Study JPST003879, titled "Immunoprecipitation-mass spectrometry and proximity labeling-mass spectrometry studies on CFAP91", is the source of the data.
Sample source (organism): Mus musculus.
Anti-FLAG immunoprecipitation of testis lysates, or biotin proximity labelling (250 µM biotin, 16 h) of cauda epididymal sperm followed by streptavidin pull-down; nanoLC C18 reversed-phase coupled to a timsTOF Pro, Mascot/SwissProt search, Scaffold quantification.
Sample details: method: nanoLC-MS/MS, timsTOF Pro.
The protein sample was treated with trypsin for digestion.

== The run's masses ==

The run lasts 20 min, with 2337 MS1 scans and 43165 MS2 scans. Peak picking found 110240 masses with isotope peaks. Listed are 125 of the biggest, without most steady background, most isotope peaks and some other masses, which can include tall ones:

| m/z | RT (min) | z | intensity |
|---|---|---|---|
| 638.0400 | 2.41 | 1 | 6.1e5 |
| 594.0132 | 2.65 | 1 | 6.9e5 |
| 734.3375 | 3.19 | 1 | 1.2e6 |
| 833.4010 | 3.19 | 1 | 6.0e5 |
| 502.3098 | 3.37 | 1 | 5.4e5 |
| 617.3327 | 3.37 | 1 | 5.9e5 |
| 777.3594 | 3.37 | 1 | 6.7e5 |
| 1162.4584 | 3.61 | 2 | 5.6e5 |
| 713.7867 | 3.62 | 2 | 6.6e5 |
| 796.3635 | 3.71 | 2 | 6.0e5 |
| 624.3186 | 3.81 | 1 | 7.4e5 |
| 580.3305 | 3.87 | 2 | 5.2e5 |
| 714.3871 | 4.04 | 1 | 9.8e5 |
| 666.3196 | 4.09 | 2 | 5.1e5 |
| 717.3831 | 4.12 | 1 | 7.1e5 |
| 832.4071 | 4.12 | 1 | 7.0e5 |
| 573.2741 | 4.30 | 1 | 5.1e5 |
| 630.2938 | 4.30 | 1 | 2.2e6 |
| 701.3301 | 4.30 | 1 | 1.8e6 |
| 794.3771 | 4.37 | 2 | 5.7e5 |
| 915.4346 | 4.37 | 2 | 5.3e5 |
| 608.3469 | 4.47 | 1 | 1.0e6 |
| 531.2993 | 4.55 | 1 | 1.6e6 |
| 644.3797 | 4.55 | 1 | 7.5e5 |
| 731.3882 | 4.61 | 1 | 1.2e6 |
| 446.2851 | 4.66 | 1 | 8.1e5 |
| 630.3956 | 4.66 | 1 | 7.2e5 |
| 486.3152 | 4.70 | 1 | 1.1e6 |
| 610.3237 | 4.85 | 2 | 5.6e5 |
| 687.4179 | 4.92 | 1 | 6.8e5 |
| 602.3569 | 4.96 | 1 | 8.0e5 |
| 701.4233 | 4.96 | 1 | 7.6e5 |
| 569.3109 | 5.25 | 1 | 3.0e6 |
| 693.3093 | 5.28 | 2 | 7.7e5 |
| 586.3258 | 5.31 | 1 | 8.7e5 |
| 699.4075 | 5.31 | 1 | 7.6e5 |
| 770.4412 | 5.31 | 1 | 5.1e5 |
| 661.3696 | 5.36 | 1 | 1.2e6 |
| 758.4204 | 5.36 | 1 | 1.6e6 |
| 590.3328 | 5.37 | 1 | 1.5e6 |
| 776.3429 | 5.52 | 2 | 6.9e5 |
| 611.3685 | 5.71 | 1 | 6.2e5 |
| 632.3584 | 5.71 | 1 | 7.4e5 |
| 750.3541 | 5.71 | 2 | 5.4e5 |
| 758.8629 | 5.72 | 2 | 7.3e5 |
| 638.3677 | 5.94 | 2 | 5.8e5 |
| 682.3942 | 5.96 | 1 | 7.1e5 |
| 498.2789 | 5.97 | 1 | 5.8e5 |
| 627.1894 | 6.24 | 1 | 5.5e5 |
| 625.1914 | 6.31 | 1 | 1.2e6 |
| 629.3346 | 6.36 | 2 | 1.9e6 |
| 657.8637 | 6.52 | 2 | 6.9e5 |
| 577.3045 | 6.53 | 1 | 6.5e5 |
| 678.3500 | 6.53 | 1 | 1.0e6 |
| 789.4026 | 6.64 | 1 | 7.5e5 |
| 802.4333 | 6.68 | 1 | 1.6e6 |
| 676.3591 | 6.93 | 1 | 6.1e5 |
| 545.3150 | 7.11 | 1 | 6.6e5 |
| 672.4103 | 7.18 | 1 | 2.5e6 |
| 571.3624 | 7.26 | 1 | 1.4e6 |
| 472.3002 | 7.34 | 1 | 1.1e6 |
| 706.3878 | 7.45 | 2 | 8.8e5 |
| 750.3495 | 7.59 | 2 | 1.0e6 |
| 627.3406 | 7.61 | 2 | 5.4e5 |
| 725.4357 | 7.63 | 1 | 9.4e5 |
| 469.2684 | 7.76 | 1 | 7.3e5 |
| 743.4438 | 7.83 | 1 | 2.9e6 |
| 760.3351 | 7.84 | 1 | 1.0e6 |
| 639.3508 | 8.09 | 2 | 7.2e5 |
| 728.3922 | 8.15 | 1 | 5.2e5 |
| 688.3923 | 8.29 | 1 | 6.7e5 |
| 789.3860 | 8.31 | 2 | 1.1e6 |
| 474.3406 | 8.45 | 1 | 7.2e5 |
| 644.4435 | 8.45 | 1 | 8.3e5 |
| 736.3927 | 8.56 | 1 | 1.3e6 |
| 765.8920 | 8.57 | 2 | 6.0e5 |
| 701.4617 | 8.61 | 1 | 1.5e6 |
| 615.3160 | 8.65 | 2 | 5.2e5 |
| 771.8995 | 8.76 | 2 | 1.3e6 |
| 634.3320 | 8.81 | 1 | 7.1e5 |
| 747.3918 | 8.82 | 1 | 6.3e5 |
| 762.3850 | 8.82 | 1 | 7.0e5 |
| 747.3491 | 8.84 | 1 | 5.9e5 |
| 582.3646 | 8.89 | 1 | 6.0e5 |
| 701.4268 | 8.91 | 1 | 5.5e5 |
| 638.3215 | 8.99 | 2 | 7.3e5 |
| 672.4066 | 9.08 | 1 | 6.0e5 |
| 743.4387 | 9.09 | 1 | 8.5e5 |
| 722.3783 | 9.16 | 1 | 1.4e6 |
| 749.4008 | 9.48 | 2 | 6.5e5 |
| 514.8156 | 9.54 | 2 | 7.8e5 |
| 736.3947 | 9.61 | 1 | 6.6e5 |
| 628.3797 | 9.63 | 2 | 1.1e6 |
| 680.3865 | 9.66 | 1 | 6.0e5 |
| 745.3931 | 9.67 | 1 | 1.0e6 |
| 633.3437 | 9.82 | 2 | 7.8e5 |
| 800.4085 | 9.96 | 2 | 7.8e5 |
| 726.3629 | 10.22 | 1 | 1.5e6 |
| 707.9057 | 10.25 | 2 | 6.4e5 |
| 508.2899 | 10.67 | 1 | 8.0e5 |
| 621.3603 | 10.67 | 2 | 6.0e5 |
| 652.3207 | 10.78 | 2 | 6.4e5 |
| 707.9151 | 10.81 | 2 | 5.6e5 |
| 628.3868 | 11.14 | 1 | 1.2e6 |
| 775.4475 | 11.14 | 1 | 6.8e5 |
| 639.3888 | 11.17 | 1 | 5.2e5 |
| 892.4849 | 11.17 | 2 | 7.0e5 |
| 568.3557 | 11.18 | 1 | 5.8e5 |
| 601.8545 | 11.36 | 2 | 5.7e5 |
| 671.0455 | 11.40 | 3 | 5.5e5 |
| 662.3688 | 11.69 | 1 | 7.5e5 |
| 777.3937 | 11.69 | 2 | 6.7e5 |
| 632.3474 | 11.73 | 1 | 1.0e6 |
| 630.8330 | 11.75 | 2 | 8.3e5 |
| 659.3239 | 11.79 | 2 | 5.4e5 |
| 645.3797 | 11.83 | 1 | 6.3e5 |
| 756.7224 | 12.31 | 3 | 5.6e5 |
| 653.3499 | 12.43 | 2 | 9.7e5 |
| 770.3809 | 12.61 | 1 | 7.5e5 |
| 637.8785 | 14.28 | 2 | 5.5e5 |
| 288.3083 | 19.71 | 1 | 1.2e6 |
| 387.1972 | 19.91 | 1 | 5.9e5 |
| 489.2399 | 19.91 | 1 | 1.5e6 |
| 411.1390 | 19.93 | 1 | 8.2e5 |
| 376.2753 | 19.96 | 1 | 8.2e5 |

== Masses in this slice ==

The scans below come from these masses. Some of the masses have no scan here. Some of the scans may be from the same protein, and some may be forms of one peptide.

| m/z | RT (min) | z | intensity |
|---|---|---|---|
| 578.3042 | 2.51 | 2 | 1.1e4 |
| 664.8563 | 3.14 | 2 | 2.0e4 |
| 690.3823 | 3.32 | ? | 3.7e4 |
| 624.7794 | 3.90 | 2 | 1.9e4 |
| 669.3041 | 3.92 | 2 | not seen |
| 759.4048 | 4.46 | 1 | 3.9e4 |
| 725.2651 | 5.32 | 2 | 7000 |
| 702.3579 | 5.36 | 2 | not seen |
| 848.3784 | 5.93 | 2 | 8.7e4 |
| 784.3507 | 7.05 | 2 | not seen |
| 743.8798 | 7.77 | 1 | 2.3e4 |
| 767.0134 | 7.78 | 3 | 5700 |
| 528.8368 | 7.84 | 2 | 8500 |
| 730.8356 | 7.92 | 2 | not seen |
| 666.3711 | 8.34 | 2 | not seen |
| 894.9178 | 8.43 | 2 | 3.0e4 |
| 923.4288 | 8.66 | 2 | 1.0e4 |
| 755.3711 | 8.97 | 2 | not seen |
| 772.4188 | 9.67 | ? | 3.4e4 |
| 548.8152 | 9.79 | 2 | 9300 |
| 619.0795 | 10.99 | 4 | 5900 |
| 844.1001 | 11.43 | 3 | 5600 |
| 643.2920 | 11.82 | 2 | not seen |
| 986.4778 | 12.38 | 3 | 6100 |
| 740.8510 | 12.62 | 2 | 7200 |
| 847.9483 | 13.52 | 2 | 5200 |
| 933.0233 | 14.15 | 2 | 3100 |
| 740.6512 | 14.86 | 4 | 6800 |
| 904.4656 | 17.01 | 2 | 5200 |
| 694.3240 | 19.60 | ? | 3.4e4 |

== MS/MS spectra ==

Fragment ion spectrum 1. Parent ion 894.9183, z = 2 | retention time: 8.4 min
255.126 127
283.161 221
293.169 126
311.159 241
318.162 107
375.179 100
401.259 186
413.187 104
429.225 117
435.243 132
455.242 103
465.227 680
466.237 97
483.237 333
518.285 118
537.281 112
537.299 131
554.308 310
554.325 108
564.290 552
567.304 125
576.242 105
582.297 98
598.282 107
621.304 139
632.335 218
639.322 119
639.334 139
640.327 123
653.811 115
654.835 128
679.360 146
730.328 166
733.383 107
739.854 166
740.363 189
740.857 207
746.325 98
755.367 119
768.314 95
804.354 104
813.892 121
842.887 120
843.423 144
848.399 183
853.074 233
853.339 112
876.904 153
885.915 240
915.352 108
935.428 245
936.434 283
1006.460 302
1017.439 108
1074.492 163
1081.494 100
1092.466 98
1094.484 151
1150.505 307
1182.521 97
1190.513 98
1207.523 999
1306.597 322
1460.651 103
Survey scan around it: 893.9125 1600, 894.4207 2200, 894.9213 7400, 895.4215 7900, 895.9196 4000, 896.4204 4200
What each peak is:
518.285 → y4
564.290 → b5-H2O
582.297 → b5
621.304 → b6-H2O
632.335 → y5
639.322 → b6
653.811 → y13++
733.383 → y6
739.854 → y15++
848.399 → y7
885.915 → parent-H2O++
935.428 → y8
936.434 → y8 13C
1006.460 → y9
1150.505 → y11
1190.513 → y12-NH3
1207.523 → y12
1306.597 → y13
Putative IDs:
1. YFATVGGSASDTNIEEK [99%]

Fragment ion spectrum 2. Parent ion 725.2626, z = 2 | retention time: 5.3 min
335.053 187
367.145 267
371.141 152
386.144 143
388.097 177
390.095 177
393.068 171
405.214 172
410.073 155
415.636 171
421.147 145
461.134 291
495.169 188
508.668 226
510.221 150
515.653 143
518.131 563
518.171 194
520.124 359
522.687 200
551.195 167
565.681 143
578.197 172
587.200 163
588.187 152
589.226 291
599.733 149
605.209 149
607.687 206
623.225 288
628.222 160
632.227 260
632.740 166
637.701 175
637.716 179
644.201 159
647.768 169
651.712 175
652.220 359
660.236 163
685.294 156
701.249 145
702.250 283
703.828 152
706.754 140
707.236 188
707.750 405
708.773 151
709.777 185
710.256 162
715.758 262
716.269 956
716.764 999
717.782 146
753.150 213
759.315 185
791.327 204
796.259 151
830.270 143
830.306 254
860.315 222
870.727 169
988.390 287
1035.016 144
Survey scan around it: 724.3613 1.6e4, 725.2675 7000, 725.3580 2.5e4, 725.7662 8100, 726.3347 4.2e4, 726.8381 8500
What each peak is: no ion series assigned
Putative IDs: no confident match

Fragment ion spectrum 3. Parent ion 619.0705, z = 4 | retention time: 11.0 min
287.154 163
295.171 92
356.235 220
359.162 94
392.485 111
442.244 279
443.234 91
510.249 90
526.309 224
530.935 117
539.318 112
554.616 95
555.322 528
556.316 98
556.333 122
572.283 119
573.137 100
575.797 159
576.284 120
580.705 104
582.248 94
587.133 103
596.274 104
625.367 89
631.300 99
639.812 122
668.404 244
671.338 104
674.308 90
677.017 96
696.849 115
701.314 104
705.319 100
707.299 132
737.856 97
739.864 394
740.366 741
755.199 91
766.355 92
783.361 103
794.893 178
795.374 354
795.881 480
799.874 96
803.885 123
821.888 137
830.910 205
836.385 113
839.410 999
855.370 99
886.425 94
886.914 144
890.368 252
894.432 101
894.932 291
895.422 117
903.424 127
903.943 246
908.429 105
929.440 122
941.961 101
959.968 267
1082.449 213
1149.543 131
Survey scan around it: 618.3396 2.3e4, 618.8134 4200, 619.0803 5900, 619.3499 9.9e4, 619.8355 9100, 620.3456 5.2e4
What each peak is:
555.322 → b5
625.367 → y5
631.300 → y10-NH3++
639.812 → y10++
668.404 → b6
739.864 → y12++
794.893 → y13-H2O++
795.374 → y13-NH3++
795.881 → y13-NH3++ 13C
803.885 → y13++
830.910 → y14-NH3++
839.410 → y14++
894.432 → y15-H2O++
894.932 → y15-NH3++
903.424 → y15++
959.968 → y16++
1149.543 → y9
Putative IDs:
1. LLEAQLQAQSLEHEEEVEHLK [90%]

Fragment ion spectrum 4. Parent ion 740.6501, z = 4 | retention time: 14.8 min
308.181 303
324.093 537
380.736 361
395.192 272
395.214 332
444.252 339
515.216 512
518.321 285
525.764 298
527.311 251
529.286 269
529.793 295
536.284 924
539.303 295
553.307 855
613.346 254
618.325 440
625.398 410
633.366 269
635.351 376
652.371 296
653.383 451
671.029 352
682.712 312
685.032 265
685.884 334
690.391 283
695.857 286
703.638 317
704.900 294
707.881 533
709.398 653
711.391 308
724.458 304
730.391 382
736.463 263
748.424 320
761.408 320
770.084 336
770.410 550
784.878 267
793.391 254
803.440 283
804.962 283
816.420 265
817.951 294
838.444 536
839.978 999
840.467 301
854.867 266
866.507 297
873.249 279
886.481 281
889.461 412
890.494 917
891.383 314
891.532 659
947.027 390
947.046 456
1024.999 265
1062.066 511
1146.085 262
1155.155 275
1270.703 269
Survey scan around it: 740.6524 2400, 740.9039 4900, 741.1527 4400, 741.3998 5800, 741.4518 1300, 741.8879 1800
What each peak is:
536.284 → b5-NH3
553.307 → b5
635.351 → b6-NH3
652.371 → b6
709.398 → b7
770.084 → y21+++
838.444 → b8
839.978 → y15++
890.494 → y16++
891.532 → y8
947.046 → y17++
1146.085 → y21-NH3++
1270.703 → y11
Putative IDs:
1. NPDILVGENDLTALSHLHEPAVLHNLK [90%]

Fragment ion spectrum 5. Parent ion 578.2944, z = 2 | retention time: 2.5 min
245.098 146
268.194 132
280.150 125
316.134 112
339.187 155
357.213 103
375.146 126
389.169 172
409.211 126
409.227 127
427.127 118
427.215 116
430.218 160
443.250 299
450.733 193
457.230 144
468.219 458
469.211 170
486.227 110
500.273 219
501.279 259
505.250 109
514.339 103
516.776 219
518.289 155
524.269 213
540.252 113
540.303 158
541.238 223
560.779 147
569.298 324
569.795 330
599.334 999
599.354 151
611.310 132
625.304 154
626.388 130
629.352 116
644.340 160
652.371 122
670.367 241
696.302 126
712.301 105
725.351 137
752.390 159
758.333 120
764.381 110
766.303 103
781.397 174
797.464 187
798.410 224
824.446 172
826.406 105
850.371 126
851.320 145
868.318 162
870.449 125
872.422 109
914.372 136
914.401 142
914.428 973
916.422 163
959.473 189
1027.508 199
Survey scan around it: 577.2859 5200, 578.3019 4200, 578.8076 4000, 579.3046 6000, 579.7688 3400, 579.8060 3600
What each peak is: no ion series assigned
Putative IDs: none found

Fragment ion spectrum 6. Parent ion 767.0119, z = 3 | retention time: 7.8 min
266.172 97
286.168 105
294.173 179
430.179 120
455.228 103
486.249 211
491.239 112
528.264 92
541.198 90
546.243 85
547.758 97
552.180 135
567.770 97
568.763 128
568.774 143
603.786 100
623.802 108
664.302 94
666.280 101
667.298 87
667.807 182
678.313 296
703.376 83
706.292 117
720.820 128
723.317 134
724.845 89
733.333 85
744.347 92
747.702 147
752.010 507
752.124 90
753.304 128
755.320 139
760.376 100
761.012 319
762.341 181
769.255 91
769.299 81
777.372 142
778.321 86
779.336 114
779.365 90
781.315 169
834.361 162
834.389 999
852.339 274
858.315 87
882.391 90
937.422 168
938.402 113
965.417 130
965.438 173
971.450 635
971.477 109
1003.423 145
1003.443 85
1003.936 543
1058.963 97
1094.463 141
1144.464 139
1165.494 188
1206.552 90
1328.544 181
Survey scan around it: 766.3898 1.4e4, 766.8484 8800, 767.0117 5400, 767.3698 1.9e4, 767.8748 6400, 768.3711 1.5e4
What each peak is:
567.770 → y9++
666.280 → b5
667.807 → y11++
733.333 → b12++
753.304 → b13-NH3++
761.012 → parent-H2O+++
777.372 → y6
781.315 → b6
834.389 → y7
852.339 → b7
882.391 → b15-H2O++
937.422 → y16-NH3++
965.438 → b8
971.450 → y8
1003.443 → y17++
1094.463 → b9
1165.494 → b10
Putative IDs:
1. [+57.0215]-HVDQEDAIEAYHGVC[+57.0215]QTNR [35%]
2. H[+57.0215]VDQEDAIEAYHGVC[+57.0215]QTNR [30%]
3. none of these [35%]
The doubt is over which residue is modified.

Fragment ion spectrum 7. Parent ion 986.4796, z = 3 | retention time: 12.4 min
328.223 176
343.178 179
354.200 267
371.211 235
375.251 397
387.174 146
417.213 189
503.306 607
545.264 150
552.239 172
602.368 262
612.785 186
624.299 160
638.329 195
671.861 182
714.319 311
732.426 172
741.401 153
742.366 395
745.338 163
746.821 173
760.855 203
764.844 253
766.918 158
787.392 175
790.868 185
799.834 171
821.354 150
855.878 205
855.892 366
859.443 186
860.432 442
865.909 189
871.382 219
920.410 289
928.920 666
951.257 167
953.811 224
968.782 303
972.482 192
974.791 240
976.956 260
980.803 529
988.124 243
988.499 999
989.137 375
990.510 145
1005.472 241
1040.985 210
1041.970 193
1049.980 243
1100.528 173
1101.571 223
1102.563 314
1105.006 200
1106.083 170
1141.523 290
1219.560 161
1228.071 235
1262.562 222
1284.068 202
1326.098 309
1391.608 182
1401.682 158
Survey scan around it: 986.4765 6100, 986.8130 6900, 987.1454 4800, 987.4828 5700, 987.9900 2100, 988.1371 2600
What each peak is:
602.368 → y5
671.861 → y11++
714.319 → b12++
742.366 → b6
764.844 → b13++
799.834 → b14-NH3++
855.892 → b15-H2O++
860.432 → y7
920.410 → b16-NH3++
928.920 → b16++
976.956 → b17-NH3++
980.803 → parent-NH3+++
988.499 → y8
1040.985 → b18-NH3++
1101.571 → y9
1105.006 → b19-H2O++
1219.560 → b21-NH3++
1228.071 → b21++
Putative IDs:
1. ELAHYQQNQEADTSLQLQEEVQSLR [90%]

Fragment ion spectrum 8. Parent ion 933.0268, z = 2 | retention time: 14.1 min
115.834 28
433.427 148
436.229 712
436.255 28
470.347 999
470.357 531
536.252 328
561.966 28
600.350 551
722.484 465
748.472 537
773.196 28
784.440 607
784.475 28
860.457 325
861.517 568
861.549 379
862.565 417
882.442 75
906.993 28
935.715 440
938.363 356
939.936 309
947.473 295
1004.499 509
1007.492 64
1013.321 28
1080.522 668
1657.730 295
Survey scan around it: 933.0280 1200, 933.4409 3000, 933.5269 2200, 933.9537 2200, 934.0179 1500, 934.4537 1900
What each peak is:
748.472 → b7
784.440 → y14++
860.457 → y7
861.549 → b8
947.473 → y8
1004.499 → y9
Putative IDs:
1. IIASILHLGSVEIQSER [90%]

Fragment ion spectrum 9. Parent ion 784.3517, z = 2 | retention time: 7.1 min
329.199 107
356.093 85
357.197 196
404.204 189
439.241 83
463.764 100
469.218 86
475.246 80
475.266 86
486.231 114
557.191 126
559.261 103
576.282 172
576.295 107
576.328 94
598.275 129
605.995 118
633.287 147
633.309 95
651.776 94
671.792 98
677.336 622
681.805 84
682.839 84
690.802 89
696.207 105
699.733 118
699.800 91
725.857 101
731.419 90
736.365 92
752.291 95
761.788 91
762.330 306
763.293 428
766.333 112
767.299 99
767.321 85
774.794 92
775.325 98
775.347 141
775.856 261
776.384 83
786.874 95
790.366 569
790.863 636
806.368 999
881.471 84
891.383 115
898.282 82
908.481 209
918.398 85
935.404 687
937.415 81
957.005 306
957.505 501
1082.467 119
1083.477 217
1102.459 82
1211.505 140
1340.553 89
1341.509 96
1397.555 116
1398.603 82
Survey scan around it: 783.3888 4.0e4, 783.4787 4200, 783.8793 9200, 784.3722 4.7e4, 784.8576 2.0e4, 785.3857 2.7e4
What each peak is:
576.282 → y5
633.287 → b5
762.330 → b6
775.347 → parent-H2O++
775.856 → parent-H2O++ 13C
806.368 → y7
891.383 → b7
935.404 → y8
1082.467 → y9
1211.505 → y10
1340.553 → y11
1397.555 → y12
Putative IDs:
1. [+57.0215]-LGEEFEETTADNR [70%]
2. none of these [30%]

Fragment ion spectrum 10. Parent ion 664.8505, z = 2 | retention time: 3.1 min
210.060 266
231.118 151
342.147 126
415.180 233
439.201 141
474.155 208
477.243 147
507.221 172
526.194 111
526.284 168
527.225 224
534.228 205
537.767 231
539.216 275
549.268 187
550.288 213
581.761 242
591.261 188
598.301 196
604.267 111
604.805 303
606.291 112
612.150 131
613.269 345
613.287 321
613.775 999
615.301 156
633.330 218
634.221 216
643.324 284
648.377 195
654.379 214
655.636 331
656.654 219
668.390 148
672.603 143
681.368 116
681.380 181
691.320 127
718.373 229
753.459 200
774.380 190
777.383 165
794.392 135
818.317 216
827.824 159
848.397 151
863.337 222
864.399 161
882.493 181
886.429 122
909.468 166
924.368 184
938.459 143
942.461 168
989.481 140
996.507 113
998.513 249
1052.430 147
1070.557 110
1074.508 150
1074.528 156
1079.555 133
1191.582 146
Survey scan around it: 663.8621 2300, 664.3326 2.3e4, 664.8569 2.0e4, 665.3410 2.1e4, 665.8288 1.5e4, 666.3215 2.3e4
What each peak is:
549.268 → y5
681.368 → b6
777.383 → y7
848.397 → y8
909.468 → b8
996.507 → b9
1079.555 → b10-H2O
Putative IDs:
1. VRPQAEVESTGR [90%]

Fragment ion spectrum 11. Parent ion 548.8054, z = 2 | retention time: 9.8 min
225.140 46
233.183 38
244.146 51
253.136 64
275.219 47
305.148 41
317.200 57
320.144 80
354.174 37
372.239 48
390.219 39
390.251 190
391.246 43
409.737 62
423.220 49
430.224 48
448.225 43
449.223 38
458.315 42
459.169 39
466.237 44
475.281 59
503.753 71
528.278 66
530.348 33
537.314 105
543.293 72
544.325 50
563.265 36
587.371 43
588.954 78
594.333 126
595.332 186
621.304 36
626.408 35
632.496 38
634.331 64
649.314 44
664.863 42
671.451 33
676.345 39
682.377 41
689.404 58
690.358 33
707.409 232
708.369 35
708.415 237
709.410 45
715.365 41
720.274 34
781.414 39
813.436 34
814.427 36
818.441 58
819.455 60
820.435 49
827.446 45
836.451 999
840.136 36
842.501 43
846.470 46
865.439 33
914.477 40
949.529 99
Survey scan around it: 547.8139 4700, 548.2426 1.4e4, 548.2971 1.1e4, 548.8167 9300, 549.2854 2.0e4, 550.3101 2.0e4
What each peak is:
537.314 → y4
594.333 → y5
689.404 → y6-H2O
707.409 → y6
818.441 → y7-H2O
836.451 → y7
949.529 → y8
Putative IDs:
1. FIEIGFDKK [99%]

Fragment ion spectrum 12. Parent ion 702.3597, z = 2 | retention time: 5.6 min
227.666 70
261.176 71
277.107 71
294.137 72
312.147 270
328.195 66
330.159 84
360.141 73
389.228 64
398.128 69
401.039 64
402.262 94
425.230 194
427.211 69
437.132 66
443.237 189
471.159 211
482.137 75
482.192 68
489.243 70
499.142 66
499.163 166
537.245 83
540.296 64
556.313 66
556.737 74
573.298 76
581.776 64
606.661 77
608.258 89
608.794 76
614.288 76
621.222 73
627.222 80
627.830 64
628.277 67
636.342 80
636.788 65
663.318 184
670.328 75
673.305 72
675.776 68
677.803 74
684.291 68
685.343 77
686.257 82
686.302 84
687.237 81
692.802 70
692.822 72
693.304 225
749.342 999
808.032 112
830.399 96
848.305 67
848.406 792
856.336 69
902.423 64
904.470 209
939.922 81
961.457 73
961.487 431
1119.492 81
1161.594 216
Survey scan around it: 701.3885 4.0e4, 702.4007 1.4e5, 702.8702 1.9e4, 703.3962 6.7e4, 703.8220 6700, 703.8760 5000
What each peak is:
556.313 → b5
636.342 → y13-H2O++
749.342 → y8
830.399 → y9-H2O
848.406 → y9
961.487 → y10
1161.594 → y12
Putative IDs:
1. NQSIIVSGE[+57.0215]SGAGK [35%]
2. none of these [65%]

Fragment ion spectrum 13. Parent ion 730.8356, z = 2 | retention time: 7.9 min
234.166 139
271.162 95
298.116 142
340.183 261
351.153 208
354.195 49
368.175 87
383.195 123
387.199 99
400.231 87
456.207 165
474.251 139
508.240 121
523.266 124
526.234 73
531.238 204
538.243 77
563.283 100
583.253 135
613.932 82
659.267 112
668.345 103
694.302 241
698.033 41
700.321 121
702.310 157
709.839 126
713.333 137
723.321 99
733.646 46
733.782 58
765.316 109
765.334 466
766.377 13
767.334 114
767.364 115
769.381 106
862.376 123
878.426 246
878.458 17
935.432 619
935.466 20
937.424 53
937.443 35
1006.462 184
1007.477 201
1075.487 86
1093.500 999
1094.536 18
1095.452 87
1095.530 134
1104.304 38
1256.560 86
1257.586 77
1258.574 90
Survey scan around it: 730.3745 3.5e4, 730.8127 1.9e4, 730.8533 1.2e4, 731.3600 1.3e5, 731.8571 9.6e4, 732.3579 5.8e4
What each peak is:
526.234 → b4
531.238 → y4
538.243 → y10-H2O++
583.253 → b5
694.302 → y5
765.334 → y6
767.364 → b7
878.426 → y7
935.432 → y8
1006.462 → y9
1075.487 → y10-H2O
1093.500 → y10
1256.560 → y11
Putative IDs:
1. [+57.0215]-FYSAGLAYC[+57.0215]HSK [85%]
2. none of these [15%]

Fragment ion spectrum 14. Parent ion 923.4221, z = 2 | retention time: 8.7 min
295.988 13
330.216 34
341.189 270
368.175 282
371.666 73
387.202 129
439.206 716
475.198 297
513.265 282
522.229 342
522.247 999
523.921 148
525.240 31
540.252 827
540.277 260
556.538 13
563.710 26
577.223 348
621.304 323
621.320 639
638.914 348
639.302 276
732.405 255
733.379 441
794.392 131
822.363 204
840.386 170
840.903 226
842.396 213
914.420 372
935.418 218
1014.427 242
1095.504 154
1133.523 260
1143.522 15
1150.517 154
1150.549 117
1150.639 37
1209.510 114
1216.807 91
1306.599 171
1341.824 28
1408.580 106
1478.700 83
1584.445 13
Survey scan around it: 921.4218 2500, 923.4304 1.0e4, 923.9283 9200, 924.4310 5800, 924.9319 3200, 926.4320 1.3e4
Relative to scan 1, the neutral mass is about 57.01 Da heavier. Recurring here: scan 1's y6, y8, y11 and y13. Moved by the same mass: scan 1's b5 to 639.302.
What each peak is:
439.206 → b3
522.229 → b4-H2O
540.252 → b4
621.304 → b5-H2O
639.302 → b5
733.379 → y6
822.363 → b8-H2O
840.386 → b8
914.420 → parent-H2O++
935.418 → y8
1150.517 → y11
1306.599 → y13
1478.700 → y15
Putative IDs:
1. [+57.0215]-YFATVGGSASDTNIEEK [75%]
2. none of these [25%]

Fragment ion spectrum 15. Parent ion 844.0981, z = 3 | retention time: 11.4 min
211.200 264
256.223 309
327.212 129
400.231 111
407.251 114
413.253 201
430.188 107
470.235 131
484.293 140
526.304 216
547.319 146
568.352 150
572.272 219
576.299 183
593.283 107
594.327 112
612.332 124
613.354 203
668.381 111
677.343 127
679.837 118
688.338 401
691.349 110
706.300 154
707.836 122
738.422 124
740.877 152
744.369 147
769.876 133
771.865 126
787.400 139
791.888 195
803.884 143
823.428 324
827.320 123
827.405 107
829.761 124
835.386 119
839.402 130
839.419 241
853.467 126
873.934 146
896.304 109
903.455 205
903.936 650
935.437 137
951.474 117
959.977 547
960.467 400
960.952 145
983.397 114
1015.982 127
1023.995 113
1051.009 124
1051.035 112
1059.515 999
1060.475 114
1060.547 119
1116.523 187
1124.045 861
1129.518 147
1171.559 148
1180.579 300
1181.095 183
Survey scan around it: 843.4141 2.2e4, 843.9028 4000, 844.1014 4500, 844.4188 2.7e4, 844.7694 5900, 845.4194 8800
What each peak is:
526.304 → y4
594.327 → b5-H2O
612.332 → b5
803.884 → y13++
839.402 → y14++
853.467 → b7
951.474 → y16-NH3++
959.977 → y16++
1023.995 → y17++
1051.009 → y18-NH3++
1059.515 → y18++
1124.045 → y19++
1171.559 → y20-H2O++
1180.579 → y20++
Putative IDs:
1. [+57.0215]-LLEAQLQAQSLEHEEEVEHLK [30%]
2. none of these [70%]

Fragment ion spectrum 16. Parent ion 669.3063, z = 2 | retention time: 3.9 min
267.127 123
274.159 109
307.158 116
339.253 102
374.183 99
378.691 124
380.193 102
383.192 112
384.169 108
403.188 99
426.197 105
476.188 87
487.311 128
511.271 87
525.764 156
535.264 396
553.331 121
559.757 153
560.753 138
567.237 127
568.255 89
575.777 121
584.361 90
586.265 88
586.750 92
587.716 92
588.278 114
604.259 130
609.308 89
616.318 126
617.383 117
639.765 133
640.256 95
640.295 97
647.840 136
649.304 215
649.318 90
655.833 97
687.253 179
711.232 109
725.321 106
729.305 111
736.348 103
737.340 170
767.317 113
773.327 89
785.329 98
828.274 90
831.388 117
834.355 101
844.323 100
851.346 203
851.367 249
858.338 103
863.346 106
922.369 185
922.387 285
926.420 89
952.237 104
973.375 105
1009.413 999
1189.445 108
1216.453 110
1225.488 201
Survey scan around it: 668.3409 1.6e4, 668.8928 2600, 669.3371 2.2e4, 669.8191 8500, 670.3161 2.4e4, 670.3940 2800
What each peak is:
535.264 → y4
604.259 → y11-NH3++
649.304 → y5
736.348 → y6
785.329 → b8-H2O
834.355 → y7-NH3
851.367 → y7
922.387 → y8
1009.413 → y9
Putative IDs:
1. LSQSADSNLC[+57.0215]DK [90%]

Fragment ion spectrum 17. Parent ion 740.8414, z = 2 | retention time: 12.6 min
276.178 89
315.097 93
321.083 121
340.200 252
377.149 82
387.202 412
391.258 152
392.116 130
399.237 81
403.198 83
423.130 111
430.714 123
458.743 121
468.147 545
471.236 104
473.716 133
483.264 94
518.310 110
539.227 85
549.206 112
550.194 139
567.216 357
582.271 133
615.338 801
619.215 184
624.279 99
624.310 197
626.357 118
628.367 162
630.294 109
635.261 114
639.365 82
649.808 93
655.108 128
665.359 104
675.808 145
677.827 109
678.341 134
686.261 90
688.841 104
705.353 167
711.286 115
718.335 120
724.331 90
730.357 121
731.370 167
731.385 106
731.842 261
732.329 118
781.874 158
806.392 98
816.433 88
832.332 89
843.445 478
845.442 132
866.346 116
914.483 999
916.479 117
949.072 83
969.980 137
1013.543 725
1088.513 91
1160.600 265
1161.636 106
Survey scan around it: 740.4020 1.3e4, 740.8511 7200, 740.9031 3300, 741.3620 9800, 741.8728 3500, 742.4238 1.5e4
What each peak is:
549.206 → b4-H2O
567.216 → b4
615.338 → y5
730.357 → y6
731.842 → parent-H2O++
732.329 → parent-NH3++
843.445 → y7
866.346 → b7
914.483 → y8
1013.543 → y9
1160.600 → y10
Putative IDs:
1. C[+57.0215]C[+57.0215]FVALDPIEEK [99%]

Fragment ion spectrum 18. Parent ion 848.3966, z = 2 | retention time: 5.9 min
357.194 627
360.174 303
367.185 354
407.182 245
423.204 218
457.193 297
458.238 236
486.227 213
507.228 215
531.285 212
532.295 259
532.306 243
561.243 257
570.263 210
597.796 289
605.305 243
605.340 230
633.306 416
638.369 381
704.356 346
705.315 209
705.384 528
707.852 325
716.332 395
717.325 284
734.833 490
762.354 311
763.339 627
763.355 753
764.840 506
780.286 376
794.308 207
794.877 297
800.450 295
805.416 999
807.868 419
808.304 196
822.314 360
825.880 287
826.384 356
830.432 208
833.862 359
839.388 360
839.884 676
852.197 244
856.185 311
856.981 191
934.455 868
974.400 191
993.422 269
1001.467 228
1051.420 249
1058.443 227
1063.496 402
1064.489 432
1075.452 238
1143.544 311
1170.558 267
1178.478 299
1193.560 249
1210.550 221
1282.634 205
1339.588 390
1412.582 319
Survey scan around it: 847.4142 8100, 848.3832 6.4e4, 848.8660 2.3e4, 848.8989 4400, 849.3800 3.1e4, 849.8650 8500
What each peak is:
486.227 → b4
704.356 → y6
734.833 → y12++
763.339 → y13++
805.416 → y7
839.388 → parent-H2O++
839.884 → parent-NH3++
934.455 → y8
974.400 → b8-H2O
1063.496 → y9
1075.452 → b9-H2O
1193.560 → y10-NH3
1210.550 → y10
1339.588 → y11
Putative IDs:
1. [+57.0215]-LGEEFEETTADNRK [70%]
2. none of these [30%]

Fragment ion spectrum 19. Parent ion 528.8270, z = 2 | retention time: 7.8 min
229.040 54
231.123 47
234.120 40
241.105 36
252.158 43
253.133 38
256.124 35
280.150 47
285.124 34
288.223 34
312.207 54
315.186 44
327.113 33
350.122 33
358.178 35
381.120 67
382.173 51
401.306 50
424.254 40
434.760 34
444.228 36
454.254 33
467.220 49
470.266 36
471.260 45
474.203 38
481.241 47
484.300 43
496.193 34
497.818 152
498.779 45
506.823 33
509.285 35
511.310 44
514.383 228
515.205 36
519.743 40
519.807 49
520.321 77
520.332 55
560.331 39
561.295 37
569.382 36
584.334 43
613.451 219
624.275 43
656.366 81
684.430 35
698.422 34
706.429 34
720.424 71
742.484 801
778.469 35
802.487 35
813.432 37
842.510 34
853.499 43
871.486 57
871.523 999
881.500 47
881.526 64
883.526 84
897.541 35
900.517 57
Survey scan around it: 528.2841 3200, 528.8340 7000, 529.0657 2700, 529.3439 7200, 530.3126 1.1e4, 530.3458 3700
What each peak is:
520.321 → parent-NH3++
613.451 → y5
656.366 → b5
742.484 → y6
853.499 → y7-H2O
871.523 → y7
Putative IDs:
1. [+57.0215]-KEEVLILR [50%]
2. K[+57.0215]EEVLILR [30%]
3. none of these [20%]
The doubt is over which residue is modified.

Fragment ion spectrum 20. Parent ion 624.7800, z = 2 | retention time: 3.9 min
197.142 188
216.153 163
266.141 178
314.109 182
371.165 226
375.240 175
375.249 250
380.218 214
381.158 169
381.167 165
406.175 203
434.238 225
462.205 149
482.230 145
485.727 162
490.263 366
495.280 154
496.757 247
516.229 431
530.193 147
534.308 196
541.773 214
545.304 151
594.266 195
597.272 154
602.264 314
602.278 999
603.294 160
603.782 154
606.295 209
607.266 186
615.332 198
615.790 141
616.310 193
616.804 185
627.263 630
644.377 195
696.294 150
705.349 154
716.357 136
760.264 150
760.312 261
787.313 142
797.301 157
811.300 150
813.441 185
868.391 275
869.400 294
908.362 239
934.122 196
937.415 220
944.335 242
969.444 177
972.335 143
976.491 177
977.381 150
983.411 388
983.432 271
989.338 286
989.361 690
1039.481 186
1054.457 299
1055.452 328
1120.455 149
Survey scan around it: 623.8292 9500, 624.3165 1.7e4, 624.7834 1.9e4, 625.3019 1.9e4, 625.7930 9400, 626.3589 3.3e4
What each peak is:
381.158 → b3
627.263 → b5-H2O
705.349 → y6
868.391 → y7
869.400 → y7 13C
972.335 → b8-NH3
983.432 → y8
989.361 → b8
1054.457 → y9
1055.452 → y9 13C
Putative IDs:
1. [+57.0215]-HADYTNDDLK [80%]
2. H[+57.0215]ADYTNDDLK [10%]
The doubt is over which residue is modified.

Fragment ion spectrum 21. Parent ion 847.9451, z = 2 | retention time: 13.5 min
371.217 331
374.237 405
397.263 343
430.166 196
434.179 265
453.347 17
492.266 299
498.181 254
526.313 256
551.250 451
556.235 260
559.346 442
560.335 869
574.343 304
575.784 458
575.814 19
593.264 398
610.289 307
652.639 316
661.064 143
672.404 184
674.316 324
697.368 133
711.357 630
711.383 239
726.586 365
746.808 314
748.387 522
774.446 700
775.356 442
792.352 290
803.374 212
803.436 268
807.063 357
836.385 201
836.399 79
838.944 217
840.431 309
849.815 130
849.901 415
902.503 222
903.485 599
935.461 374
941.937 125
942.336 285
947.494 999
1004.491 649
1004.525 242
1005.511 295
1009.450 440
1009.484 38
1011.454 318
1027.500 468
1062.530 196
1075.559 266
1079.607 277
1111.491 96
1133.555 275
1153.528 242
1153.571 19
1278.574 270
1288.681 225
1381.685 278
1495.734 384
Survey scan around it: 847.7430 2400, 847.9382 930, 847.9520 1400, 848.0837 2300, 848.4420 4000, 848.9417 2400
What each peak is:
374.237 → y3
748.387 → b7
803.436 → y6
838.944 → parent-H2O++
947.494 → y8
1004.525 → y9
1133.555 → y10
1381.685 → y12
Putative IDs:
1. SLITFEGGSM[+57.0215]IQVQK [30%]
2. none of these [70%]

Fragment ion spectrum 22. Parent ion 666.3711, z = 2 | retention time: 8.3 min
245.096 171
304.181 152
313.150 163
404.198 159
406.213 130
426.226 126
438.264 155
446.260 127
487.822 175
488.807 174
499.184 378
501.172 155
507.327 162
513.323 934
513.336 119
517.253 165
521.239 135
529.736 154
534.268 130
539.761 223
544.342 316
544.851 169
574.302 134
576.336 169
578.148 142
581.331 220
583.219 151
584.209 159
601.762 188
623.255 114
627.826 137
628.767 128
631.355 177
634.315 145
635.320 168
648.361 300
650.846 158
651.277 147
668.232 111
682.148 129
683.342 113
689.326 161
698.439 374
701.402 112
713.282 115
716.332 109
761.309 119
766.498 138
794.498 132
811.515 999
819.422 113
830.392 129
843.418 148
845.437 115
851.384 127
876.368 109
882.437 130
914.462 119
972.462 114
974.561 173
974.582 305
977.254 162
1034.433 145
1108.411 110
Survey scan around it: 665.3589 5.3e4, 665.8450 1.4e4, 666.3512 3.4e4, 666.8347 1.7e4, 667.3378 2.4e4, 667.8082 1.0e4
What each peak is:
513.323 → y4
521.239 → b4
544.342 → y8++
634.315 → b5
698.439 → y5
794.498 → y6-NH3
811.515 → y6
819.422 → b6
974.582 → y7
Putative IDs:
1. EDLYLK[+57.0215]PIQR [90%]

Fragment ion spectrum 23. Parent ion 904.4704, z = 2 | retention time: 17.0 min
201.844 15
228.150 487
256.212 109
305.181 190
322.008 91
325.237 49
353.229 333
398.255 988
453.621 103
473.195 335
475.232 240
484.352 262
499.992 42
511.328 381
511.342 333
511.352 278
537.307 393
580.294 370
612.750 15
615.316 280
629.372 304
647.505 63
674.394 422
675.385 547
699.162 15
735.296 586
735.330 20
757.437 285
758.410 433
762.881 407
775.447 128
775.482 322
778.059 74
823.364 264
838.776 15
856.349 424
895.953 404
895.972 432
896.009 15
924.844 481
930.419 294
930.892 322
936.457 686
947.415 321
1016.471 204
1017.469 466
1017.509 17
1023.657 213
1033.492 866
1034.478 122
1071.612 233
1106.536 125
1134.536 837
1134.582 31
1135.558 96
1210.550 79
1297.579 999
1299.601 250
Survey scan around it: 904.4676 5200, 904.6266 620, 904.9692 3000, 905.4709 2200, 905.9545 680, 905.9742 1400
What each peak is:
511.328 → b4
674.394 → b5
757.437 → b6-H2O
758.410 → b6-NH3
762.881 → y12++
775.447 → b6
823.364 → y6
895.953 → parent-NH3++
936.457 → y7
1016.471 → y8-NH3
1033.492 → y8
1134.536 → y9
Putative IDs:
1. [+57.0215]-ILNLYTPLNEFEER [40%]
2. none of these [60%]

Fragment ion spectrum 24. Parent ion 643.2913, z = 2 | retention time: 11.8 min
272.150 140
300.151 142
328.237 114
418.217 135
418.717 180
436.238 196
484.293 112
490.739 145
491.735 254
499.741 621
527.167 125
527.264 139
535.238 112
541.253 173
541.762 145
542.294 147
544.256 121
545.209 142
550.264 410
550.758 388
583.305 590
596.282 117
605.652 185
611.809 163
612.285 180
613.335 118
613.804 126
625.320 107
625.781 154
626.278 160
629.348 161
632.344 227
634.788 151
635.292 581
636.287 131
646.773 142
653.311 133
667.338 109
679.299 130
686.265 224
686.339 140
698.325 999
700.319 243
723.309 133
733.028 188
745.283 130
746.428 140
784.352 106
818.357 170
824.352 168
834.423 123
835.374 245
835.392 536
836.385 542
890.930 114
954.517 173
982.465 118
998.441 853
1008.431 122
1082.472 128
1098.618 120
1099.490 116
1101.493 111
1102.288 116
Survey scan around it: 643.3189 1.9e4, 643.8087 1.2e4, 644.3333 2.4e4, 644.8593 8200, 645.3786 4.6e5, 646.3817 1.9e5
What each peak is:
436.238 → y3
541.253 → y8-H2O++
583.305 → y4
634.788 → parent-NH3++
698.325 → y5
818.357 → y6-NH3
835.392 → y6
998.441 → y7
1082.472 → y8-NH3
1099.490 → y8
Putative IDs:
1. WTYHDFFNR [99%]

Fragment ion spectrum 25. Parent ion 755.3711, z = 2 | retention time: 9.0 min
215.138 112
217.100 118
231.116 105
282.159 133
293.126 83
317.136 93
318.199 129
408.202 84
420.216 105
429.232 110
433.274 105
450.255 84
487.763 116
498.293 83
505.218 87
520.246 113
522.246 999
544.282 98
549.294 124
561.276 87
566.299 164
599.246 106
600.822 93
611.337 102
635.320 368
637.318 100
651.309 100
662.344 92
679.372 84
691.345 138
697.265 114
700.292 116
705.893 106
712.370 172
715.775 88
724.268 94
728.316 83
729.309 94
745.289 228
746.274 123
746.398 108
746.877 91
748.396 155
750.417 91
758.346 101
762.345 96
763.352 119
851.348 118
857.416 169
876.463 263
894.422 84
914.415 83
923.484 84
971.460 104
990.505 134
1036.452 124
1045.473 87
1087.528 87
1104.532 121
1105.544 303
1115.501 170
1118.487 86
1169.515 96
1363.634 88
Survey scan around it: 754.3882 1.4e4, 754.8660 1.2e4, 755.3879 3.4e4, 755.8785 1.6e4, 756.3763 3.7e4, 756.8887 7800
What each peak is:
520.246 → b4
635.320 → y5
748.396 → y6
762.345 → b6
857.416 → b7-H2O
876.463 → y7
990.505 → y8
1087.528 → y9-NH3
1363.634 → b11
Putative IDs:
1. EYLNNQILC[+57.0215]QSK [99%]

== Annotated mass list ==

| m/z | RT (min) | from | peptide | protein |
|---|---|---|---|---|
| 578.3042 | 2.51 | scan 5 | unknown | - |
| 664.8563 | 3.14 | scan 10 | VRPQAEVESTGR | Ccdc40 |
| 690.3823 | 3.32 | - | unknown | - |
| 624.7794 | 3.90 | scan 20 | [+57.0215]-HADYTNDDLK (site uncertain) | Myo5b |
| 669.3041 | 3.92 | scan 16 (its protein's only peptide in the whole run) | LSQSADSNLC[+57.0215]DK | Armc8 (rests on one peptide) |
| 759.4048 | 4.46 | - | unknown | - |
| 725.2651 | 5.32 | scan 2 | unknown | - |
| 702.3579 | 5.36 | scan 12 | NQSIIVSGE[+57.0215]SGAGK (only a guess) | Myo5b (or a close relative), if the peptide is right |
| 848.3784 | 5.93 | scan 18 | [+57.0215]-LGEEFEETTADNRK (uncertain) | Fabp9, if the peptide is right |
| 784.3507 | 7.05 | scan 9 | [+57.0215]-LGEEFEETTADNR (uncertain) | Fabp9, if the peptide is right |
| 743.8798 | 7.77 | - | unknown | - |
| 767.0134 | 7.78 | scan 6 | [+57.0215]-HVDQEDAIEAYHGVC[+57.0215]QTNR (only a guess) | Myo5b, if the peptide is right |
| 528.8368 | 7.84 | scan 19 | [+57.0215]-KEEVLILR (uncertain) | Myo5b (or a close relative), if the peptide is right |
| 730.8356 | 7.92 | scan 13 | [+57.0215]-FYSAGLAYC[+57.0215]HSK | Rdh11 |
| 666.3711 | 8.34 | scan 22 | EDLYLK[+57.0215]PIQR | Eef2 |
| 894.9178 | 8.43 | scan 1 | YFATVGGSASDTNIEEK | Myo5b |
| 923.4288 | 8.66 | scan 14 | [+57.0215]-YFATVGGSASDTNIEEK (uncertain) | Myo5b, if the peptide is right |
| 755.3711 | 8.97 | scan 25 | EYLNNQILC[+57.0215]QSK | Myo5b |
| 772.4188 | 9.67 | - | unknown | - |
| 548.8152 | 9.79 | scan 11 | FIEIGFDKK | Myo5b |
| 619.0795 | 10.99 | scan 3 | LLEAQLQAQSLEHEEEVEHLK | Myo5b |
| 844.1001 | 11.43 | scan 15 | [+57.0215]-LLEAQLQAQSLEHEEEVEHLK (only a guess) | Myo5b, if the peptide is right |
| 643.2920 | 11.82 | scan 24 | WTYHDFFNR | Myo5b |
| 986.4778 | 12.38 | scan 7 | ELAHYQQNQEADTSLQLQEEVQSLR | Myo5b |
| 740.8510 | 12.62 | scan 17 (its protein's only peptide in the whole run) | C[+57.0215]C[+57.0215]FVALDPIEEK | Actl7a (rests on one peptide) |
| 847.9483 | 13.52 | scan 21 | SLITFEGGSM[+57.0215]IQVQK (only a guess) | Fabp9, if the peptide is right |
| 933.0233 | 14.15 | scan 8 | IIASILHLGSVEIQSER | Myo5b |
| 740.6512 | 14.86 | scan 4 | NPDILVGENDLTALSHLHEPAVLHNLK | Myo5b |
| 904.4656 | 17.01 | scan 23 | [+57.0215]-ILNLYTPLNEFEER (only a guess) | Myo5b, if the peptide is right |
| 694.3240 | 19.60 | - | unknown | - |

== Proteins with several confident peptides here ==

- Scans 1, 3, 4, 7, 8, 11, 20, 24 and 25: 9 peptides of Unconventional myosin-Vb (Myo5b, P21271). These scans cover residues 64-90, 179-195, 223-231, 328-344, 699-707, 966-990, 1033-1044, 1312-1332 and 1481-1490 of its 1818 residues. Scans 6, 12, 14, 15, 19 and 23 may belong here too.